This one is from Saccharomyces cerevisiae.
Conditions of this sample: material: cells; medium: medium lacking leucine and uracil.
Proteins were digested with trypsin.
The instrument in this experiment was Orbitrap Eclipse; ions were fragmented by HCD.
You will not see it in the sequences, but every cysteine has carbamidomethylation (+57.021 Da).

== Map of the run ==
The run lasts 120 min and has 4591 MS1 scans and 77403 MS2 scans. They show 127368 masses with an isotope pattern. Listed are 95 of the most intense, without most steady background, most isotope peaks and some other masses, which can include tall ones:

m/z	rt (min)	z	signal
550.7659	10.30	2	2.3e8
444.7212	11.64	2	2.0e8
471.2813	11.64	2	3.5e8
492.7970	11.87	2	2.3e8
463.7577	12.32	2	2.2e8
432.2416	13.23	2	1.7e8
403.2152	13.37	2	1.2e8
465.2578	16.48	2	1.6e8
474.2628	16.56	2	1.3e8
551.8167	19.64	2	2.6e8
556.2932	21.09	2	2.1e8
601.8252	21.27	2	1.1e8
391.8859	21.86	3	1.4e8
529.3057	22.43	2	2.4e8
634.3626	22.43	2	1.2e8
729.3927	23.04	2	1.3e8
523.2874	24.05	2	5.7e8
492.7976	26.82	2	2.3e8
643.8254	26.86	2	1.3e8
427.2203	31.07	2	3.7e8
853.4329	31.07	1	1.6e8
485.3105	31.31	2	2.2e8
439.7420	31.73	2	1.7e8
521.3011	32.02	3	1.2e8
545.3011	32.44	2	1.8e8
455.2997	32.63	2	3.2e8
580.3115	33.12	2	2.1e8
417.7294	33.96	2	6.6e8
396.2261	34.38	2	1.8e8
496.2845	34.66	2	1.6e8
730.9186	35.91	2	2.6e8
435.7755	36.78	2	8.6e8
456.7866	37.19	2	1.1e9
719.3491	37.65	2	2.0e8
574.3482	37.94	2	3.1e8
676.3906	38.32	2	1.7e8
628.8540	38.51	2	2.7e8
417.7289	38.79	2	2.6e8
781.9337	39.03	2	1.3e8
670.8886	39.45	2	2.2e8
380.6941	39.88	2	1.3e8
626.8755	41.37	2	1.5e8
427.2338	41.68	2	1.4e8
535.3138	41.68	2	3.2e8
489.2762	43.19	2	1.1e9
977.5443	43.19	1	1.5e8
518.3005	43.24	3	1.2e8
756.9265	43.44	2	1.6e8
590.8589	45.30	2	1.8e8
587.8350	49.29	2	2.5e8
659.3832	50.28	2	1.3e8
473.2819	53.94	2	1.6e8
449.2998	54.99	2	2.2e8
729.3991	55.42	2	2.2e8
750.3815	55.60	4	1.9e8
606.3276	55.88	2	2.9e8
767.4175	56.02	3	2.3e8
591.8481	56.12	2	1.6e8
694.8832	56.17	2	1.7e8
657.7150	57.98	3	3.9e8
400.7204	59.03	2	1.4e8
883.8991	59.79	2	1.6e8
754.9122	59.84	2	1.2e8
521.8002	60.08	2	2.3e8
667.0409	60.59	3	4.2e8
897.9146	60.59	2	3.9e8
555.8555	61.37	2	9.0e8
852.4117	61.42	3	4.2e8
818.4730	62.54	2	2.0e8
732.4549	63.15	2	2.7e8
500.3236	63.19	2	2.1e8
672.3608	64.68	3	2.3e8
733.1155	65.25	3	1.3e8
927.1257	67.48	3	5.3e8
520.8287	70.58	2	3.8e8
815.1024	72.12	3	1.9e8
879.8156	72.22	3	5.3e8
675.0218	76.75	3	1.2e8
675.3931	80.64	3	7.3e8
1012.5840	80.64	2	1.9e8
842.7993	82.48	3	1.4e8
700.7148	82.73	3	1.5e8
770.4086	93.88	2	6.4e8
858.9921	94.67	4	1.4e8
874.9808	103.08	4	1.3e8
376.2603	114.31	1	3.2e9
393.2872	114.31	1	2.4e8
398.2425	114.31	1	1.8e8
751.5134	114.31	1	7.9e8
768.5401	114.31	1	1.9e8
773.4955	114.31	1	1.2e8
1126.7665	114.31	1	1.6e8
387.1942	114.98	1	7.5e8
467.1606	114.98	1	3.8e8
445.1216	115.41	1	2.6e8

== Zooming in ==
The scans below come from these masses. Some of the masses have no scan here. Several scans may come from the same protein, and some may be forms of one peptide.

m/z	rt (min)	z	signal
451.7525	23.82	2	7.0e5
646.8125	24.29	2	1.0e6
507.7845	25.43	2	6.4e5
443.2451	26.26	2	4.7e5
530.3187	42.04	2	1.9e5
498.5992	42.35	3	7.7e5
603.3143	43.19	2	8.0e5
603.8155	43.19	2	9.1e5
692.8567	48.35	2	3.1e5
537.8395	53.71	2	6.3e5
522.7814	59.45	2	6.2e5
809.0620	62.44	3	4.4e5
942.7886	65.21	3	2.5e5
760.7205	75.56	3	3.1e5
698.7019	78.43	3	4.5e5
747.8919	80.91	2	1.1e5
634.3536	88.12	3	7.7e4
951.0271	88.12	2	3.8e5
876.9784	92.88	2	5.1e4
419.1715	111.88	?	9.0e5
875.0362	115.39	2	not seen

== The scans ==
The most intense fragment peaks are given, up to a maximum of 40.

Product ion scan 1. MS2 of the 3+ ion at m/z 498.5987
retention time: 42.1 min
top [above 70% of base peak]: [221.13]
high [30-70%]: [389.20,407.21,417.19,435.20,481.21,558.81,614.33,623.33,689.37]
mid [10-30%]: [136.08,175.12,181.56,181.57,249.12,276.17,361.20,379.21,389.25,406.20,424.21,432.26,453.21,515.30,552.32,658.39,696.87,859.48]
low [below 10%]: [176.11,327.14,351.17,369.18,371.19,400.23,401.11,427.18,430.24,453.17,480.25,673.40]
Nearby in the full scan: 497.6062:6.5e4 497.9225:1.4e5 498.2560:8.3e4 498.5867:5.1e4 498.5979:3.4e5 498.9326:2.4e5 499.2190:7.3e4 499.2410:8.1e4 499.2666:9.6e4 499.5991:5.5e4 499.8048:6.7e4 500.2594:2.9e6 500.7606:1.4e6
Identified fragments: 175.12 is y1, 276.17 is y2, 389.25 is y3, 552.32 is y4, 689.37 is y5, 859.48 is y6, 430.24 is y6++, 515.30 is y7++, 558.81 is y8++, 623.33 is y9++, 696.87 is y10++, 249.12 is b2, 614.33 is y9-H2O++, 221.13 is a2, 136.08 is Y immonium
Match: TFESK(ac)K(ac)HYLTR [good]

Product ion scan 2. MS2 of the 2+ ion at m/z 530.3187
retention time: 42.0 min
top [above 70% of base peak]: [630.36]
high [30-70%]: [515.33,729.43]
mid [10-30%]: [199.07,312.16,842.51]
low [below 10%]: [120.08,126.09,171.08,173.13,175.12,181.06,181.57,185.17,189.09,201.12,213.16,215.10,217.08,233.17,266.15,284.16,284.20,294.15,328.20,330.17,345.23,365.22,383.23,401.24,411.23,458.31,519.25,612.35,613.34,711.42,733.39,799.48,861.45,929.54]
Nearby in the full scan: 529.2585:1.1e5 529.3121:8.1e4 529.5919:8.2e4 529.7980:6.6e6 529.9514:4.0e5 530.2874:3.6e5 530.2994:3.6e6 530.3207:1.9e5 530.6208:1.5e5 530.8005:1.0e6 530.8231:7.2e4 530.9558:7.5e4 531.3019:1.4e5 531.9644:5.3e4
Identified fragments: 175.12 is y1, 345.23 is y2, 458.31 is y3, 799.48 is y6, 328.20 is y2-NH3, 233.17 is a2, 120.08 is F immonium, 126.09 is K(ac)-NH3 immonium
Match: FIGNK(ac)LK(ac)R [tentative]

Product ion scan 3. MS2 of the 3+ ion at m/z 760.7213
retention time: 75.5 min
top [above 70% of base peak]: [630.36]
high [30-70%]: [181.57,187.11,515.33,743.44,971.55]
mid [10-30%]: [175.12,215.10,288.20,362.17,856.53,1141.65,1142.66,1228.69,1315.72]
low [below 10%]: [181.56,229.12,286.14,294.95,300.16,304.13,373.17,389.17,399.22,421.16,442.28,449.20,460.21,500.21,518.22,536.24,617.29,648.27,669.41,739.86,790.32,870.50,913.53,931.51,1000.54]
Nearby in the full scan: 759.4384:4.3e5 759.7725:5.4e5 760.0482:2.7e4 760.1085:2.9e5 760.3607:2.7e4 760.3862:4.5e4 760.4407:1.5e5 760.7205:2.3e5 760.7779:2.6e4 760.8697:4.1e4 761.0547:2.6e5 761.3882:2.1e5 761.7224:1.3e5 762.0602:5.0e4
Identified fragments: 175.12 is y1, 288.20 is y2, 515.33 is y4, 630.36 is y5, 743.44 is y6, 856.53 is y7, 971.55 is y8, 1141.65 is y9, 1228.69 is y10, 1315.72 is y11, 215.10 is b2, 362.17 is b3, 449.20 is b4, 536.24 is b5, 518.22 is b5-H2O, 617.29 is b6-H2O, 187.11 is a2, 229.12 is int. DL, 286.14 is int. K(ac)D, 373.17 is int. SK(ac)D, 389.17 is int. SSVD, 399.22 is int. K(ac)DL, 460.21 is int. SSK(ac)D, 1142.66 is y9 13C
Match: DVFSSVDSQSSK(ac)DLIDGK(ac)LR [good]

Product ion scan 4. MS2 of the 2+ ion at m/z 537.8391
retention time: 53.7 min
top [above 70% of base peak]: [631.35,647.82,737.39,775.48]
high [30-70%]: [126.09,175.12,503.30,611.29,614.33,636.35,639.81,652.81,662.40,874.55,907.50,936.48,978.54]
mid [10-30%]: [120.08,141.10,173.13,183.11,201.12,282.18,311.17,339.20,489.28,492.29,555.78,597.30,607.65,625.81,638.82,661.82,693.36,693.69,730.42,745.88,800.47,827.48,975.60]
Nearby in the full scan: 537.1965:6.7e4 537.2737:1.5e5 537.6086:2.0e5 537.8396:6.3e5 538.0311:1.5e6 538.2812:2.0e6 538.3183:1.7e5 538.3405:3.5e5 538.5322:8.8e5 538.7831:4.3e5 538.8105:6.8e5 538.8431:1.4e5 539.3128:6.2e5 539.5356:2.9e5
Identified fragments: 175.12 is y1, 492.29 is y3, 662.40 is y4, 775.48 is y5, 874.55 is y6, 975.60 is y7, 201.12 is b2, 183.11 is b2-H2O, 282.18 is b3-H2O, 173.13 is a2, 120.08 is F immonium, 126.09 is K(ac)-NH3 immonium
Match: VTVLK(ac)K(ac)FR [good]

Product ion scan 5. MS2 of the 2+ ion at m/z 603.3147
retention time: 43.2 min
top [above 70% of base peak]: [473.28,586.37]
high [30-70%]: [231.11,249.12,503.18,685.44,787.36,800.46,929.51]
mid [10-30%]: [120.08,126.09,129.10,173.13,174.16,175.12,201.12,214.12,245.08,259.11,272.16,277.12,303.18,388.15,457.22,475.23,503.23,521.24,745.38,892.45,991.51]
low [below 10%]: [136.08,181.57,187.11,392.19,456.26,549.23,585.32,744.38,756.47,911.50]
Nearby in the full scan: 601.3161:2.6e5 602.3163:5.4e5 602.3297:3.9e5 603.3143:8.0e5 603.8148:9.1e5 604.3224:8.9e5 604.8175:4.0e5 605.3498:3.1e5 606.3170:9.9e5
Identified fragments: 175.12 is y1, 303.18 is y2, 473.28 is y3, 586.37 is y4, 685.44 is y5, 800.46 is y6, 929.51 is y7, 277.12 is b2, 456.26 is y3-NH3, 911.50 is y7-H2O, 259.11 is b2-H2O, 388.15 is b3-H2O, 503.18 is b4-H2O, 249.12 is a2, 245.08 is int. ED, 120.08 is F immonium, 126.09 is K(ac)-NH3 immonium
Match: EFEDVIK(ac)QR [firm]

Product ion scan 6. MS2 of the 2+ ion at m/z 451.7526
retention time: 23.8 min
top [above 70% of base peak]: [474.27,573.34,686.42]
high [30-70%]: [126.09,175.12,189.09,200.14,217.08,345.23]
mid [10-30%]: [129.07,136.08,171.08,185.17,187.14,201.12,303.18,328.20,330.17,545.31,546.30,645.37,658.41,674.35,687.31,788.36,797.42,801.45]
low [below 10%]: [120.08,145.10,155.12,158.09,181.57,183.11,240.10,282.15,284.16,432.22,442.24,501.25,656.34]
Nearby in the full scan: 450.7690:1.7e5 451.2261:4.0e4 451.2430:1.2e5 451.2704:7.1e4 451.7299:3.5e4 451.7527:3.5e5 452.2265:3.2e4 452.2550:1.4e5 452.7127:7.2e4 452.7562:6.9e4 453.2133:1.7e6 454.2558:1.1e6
Identified fragments: 175.12 is y1, 345.23 is y2, 474.27 is y3, 573.34 is y4, 686.42 is y5, 801.45 is y6, 217.08 is b2, 330.17 is b3, 158.09 is y1-NH3, 328.20 is y2-NH3, 189.09 is a2, 126.09 is K(ac)-NH3 immonium
Match: TDLVEK(ac)R [firm]

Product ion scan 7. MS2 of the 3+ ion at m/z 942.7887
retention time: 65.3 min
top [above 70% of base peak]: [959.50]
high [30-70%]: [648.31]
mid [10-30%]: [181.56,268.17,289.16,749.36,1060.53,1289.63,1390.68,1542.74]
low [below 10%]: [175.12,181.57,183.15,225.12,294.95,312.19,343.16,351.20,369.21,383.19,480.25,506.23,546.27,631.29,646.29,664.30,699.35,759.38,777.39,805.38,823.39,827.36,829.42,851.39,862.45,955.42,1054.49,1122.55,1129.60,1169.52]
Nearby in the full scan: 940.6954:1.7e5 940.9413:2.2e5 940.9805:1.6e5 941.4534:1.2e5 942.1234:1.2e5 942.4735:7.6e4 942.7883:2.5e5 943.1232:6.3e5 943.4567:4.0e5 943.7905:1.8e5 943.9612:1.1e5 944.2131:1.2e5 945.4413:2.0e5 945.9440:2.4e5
Identified fragments: 175.12 is y1, 289.16 is y2, 648.31 is y5, 749.36 is y6, 862.45 is y7, 959.50 is y8, 480.25 is y8++, 1129.60 is y9, 1289.63 is y10, 1390.68 is y11, 829.42 is y13++, 664.30 is b6, 827.36 is b7, 955.42 is b8, 1054.49 is b9, 1169.52 is b10, 631.29 is y5-NH3, 646.29 is b6-H2O, 268.17 is int. PK(ac), 312.19 is int. PIT, 343.16 is int. GDK(ac), 351.20 is int. PK(ac)T-H2O, 369.21 is int. PK(ac)T, 383.19 is int. DPK(ac), 506.23 is int. YGDK(ac), 699.35 is int. PK(ac)TCK(ac)
Match: ASYGDK(ac)YQVDPK(ac)TCK(ac)PITPFDNR [good]

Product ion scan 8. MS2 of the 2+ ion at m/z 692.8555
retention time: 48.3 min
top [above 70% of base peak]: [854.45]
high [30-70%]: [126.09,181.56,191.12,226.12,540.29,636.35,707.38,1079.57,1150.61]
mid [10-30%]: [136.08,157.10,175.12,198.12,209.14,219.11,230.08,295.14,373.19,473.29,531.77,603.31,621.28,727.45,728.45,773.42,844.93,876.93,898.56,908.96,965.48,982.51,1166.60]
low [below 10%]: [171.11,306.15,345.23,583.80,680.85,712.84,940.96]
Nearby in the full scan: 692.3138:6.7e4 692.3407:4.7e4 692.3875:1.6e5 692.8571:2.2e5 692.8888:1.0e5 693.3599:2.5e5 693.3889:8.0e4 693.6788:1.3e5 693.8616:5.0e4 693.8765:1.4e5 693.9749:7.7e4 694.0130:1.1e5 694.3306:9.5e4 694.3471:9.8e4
Identified fragments: 175.12 is y1, 345.23 is y2, 473.29 is y3, 636.35 is y4, 707.38 is y5, 854.45 is y6, 982.51 is y7, 1079.57 is y8, 540.29 is y8++, 1166.60 is y9, 583.80 is y9++, 219.11 is b2, 306.15 is b3, 965.48 is y7-NH3, 531.77 is y8-NH3++, 191.12 is a2, 198.12 is int. PQ-CO, 226.12 is int. PQ, 373.19 is int. PQF, 126.09 is K(ac)-NH3 immonium, 136.08 is Y immonium
Match: AFSPQFAYQK(ac)R [firm]

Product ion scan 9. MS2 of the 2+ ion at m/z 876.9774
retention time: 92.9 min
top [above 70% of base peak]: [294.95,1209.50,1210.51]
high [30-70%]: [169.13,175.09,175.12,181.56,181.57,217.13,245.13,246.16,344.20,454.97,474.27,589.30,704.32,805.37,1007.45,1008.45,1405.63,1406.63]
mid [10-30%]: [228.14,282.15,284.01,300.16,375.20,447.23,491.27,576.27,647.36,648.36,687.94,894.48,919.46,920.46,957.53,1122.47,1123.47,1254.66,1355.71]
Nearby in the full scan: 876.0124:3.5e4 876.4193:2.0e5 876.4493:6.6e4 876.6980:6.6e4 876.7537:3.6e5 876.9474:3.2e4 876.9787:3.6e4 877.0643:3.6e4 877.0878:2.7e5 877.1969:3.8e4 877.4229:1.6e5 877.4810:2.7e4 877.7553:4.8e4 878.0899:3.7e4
Identified fragments: 175.12 is y1, 894.48 is y7, 1254.66 is y10, 1355.71 is y11, 282.15 is b3-NH3
Match: LANVTNFVFNFPTLR [good]

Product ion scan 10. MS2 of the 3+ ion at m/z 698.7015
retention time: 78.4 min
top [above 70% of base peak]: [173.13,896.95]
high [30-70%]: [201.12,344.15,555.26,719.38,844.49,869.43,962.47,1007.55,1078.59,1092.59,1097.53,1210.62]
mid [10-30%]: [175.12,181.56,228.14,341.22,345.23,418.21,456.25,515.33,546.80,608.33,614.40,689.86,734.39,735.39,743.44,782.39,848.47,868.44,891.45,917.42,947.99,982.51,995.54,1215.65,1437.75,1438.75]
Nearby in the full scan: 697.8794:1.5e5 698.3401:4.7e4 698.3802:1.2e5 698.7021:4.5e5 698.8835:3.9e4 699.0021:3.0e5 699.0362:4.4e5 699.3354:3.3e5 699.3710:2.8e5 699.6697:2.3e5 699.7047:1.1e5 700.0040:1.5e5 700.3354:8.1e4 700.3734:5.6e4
Identified fragments: 175.12 is y1, 418.21 is y3, 555.26 is y4, 782.39 is y6, 869.43 is y7, 982.51 is y8, 1097.53 is y9, 1210.62 is y10, 1437.75 is y12, 719.38 is y12++, 201.12 is b2, 173.13 is a2, 341.22 is int. IGK(ac), 344.15 is int. LDD, 456.25 is int. DIGK(ac), 1438.75 is y12 13C
Match: SLLDDIGK(ac)LDLSNIHNER [firm]

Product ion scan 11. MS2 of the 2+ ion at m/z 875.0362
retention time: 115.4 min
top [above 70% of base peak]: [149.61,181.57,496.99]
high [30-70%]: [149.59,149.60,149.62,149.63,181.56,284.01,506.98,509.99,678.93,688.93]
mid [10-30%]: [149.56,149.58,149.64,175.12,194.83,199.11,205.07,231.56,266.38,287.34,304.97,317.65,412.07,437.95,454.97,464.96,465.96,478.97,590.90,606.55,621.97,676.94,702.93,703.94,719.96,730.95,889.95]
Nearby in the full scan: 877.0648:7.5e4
Identified fragments: -
Match: no reliable match

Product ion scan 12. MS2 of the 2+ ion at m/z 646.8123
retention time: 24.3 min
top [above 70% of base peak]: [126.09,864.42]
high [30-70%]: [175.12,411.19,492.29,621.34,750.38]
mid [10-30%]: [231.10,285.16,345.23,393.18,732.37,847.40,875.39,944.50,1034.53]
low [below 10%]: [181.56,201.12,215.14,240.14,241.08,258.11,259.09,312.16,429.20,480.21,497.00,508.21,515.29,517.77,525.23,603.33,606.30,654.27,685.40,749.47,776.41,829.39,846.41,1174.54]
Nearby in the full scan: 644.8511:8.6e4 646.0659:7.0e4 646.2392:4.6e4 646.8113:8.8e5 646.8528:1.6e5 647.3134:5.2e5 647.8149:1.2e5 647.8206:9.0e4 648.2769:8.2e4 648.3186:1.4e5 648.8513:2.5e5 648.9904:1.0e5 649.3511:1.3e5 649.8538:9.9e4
Identified fragments: 175.12 is y1, 345.23 is y2, 492.29 is y3, 621.34 is y4, 750.38 is y5, 864.42 is y6, 1034.53 is y7, 517.77 is y7++, 259.09 is b2, 429.20 is b3, 603.33 is y4-H2O, 732.37 is y5-H2O, 846.41 is y6-H2O, 847.40 is y6-NH3, 241.08 is b2-H2O, 411.19 is b3-H2O, 525.23 is b4-H2O, 654.27 is b5-H2O, 231.10 is a2, 285.16 is int. K(ac)N, 126.09 is K(ac)-NH3 immonium
Match: EEK(ac)NEEFK(ac)R [good]

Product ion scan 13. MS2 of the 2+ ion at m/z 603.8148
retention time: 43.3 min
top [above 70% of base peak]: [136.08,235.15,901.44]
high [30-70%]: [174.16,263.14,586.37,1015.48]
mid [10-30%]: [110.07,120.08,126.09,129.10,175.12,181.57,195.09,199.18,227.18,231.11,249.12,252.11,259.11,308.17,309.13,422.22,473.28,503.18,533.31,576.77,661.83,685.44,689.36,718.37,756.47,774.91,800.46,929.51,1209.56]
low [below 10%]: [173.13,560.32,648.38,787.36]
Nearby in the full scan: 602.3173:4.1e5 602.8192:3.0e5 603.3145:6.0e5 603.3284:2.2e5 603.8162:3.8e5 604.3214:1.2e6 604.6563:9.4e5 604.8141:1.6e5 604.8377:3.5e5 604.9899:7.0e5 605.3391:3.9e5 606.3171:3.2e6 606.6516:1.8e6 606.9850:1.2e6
Identified fragments: 175.12 is y1, 473.28 is y3, 586.37 is y4, 685.44 is y5, 800.46 is y6, 929.51 is y7, 259.11 is b2-H2O, 503.18 is b4-H2O, 249.12 is a2, 120.08 is F immonium, 126.09 is K(ac)-NH3 immonium
Match: EFEDVIK(ac)QR selected as M+1 [firm]

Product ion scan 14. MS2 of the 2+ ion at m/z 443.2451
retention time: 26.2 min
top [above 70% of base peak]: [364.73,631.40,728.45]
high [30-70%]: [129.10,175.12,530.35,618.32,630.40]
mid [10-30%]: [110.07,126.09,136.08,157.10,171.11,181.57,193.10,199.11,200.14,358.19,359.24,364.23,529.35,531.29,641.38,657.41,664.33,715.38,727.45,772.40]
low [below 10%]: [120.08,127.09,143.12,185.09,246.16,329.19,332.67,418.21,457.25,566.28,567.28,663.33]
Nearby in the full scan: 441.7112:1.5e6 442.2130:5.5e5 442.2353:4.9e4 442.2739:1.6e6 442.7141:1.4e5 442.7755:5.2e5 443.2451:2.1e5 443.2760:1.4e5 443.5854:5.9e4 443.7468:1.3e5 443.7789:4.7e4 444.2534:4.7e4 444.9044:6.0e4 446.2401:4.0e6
Identified fragments: 175.12 is y1, 418.21 is y3, 531.29 is y4, 618.32 is y5, 715.38 is y6, 358.19 is y6++, 772.40 is y7, 171.11 is b2, 143.12 is a2
Match: LGPSLNER [firm]

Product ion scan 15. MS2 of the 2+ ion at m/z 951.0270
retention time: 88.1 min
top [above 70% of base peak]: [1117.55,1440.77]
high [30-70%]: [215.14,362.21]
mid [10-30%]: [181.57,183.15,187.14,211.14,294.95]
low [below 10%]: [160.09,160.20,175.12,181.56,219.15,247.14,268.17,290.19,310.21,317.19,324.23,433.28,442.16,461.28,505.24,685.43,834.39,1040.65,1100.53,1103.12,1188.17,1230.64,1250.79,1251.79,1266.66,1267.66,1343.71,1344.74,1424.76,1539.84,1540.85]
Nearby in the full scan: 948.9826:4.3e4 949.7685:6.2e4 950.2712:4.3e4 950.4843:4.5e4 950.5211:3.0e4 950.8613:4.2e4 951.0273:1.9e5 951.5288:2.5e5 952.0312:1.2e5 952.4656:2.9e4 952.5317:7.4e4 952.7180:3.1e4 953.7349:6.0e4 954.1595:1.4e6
Identified fragments: 175.12 is y1, 505.24 is y4, 834.39 is y7, 1117.55 is y10, 1230.64 is y11, 1343.71 is y12, 1440.77 is y13, 1539.84 is y14, 215.14 is b2, 362.21 is b3, 461.28 is b4, 1100.53 is y10-NH3, 187.14 is a2, 433.28 is a4, 183.15 is int. PL-CO, 211.14 is int. PL, 219.15 is int. FV-CO, 247.14 is int. FV, 310.21 is int. VPL, 324.23 is int. PLI, 1540.85 is y14 13C
Match: TLFVPLIPSVTVENTDR [firm]

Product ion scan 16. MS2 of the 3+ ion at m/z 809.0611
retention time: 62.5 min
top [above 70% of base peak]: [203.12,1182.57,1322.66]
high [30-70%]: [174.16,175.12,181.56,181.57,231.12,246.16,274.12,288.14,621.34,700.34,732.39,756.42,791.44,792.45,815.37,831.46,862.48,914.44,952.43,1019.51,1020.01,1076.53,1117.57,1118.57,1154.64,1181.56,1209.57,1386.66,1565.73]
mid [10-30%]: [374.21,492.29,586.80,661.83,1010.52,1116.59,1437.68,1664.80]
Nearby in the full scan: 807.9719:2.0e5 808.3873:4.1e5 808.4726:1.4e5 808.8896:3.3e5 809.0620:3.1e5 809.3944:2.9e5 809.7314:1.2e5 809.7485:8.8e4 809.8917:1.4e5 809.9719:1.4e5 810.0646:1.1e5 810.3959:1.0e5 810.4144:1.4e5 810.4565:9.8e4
Identified fragments: 175.12 is y1, 700.34 is y6, 815.37 is y7, 952.43 is y8, 1209.57 is y10, 1322.66 is y11, 661.83 is y11++, 1437.68 is y12, 1565.73 is y13, 1664.80 is y14, 914.44 is y15++, 1019.51 is y17++, 1076.53 is y18++, 274.12 is b2, 374.21 is int. PIY, 1020.01 is y17++ 13C
Match: LCNPIYVQDLSK(ac)HDSYAGFR [firm]

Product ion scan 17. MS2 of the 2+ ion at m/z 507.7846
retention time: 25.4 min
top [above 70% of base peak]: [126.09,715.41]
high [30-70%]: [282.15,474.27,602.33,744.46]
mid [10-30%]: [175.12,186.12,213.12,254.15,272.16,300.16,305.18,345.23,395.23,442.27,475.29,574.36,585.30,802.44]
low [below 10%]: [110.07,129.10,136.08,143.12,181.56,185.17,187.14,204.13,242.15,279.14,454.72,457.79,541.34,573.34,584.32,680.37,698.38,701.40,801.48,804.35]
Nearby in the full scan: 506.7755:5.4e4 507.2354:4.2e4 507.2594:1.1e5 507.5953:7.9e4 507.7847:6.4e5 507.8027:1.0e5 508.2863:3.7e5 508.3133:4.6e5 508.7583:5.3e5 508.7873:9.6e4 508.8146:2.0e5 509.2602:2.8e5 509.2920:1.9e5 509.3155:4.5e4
Identified fragments: 175.12 is y1, 345.23 is y3, 474.27 is y4, 602.33 is y5, 715.41 is y6, 300.16 is b2, 584.32 is y5-H2O, 585.30 is y5-NH3, 698.38 is y6-NH3, 282.15 is b2-H2O, 395.23 is b3-H2O, 272.16 is a2, 242.15 is int. LQ, 126.09 is K(ac)-NH3 immonium, 143.12 is K(ac) immonium
Match: EK(ac)LQEGIR [good]

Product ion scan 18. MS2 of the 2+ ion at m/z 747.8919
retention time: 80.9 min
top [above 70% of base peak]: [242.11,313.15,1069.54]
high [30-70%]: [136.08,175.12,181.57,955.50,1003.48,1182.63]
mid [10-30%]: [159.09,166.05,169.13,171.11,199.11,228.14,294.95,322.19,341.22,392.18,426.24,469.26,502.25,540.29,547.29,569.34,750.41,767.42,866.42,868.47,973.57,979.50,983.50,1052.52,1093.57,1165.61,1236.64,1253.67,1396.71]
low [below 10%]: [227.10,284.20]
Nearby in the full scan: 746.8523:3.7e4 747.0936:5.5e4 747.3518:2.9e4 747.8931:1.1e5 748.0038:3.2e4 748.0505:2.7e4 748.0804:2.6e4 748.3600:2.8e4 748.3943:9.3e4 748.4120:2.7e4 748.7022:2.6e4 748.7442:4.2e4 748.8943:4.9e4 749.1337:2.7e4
Identified fragments: 175.12 is y1, 322.19 is y2, 469.26 is y3, 540.29 is y4, 767.42 is y6, 868.47 is y7, 1069.54 is y9, 1182.63 is y10, 1253.67 is y11, 242.11 is b2, 313.15 is b3, 426.24 is b4, 1052.52 is y9-NH3, 1165.61 is y10-NH3, 1236.64 is y11-NH3, 228.14 is int. LN
Match: (ac)-AQALNSTNIAFFR [firm]

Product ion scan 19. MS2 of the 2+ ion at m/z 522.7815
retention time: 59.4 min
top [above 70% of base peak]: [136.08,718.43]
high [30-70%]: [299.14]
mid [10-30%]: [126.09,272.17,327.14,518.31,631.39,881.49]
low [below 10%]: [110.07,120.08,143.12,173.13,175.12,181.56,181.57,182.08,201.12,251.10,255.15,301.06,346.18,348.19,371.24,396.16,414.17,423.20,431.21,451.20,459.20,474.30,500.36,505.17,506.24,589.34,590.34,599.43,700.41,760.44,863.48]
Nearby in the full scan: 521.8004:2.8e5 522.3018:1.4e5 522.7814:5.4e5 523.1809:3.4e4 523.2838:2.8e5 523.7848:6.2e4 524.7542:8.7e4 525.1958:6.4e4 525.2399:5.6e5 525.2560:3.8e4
Identified fragments: 175.12 is y1, 272.17 is y2, 371.24 is y3, 518.31 is y4, 631.39 is y5, 718.43 is y6, 881.49 is y7, 327.14 is b2, 414.17 is b3, 255.15 is y2-NH3, 700.41 is y6-H2O, 863.48 is y7-H2O, 396.16 is b3-H2O, 299.14 is a2, 173.13 is int. SL-CO, 201.12 is int. SL, 251.10 is int. YS, 348.19 is int. SLF, 120.08 is F immonium, 136.08 is Y immonium
Match: YYSLFVPR [firm]

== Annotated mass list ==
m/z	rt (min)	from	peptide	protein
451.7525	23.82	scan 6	TDLVEK(ac)R	FMP27
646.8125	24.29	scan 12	EEK(ac)NEEFK(ac)R	ILM1
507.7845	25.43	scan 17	EK(ac)LQEGIR	FMP27
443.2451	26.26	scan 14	LGPSLNER	FMP27
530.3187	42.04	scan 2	FIGNK(ac)LK(ac)R (only a guess)	FMP27, if the peptide is right
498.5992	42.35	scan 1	TFESK(ac)K(ac)HYLTR	FMP27
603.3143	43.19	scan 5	EFEDVIK(ac)QR	FMP27
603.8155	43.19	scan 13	EFEDVIK(ac)QR selected as M+1	FMP27
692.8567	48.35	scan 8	AFSPQFAYQK(ac)R	FMP27
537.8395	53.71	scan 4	VTVLK(ac)K(ac)FR	FMP27
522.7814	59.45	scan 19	YYSLFVPR	FMP27
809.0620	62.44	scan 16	LCNPIYVQDLSK(ac)HDSYAGFR	FMP27
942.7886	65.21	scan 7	ASYGDK(ac)YQVDPK(ac)TCK(ac)PITPFDNR	FMP27
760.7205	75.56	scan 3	DVFSSVDSQSSK(ac)DLIDGK(ac)LR	FMP27
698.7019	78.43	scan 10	SLLDDIGK(ac)LDLSNIHNER	FMP27
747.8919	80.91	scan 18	(ac)-AQALNSTNIAFFR	ILM1
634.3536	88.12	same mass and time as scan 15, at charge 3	TLFVPLIPSVTVENTDR	FMP27
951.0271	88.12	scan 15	TLFVPLIPSVTVENTDR	FMP27
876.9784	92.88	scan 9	LANVTNFVFNFPTLR	FMP27
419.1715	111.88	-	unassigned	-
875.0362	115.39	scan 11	unassigned	-

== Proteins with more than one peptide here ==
- Scans 1, 3, 4, 5, 6, 7, 8, 9, 10, 13, 14, 15, 16, 17 and 19: 14 peptides of Protein FMP27, mitochondrial (FMP27, Q06179). These scans cover residues 677-696, 1341-1365, 1577-1615, 1823-1856, 1871-1893, 2005-2013, 2298-2315 and 2547-2561 of its 2628 residues. Scan 2 may belong here too.
- Scans 12 and 18: 2 peptides of Protein ILM1 (ILM1, P47155). These scans cover residues 2-14 and 137-145 of its 203 residues.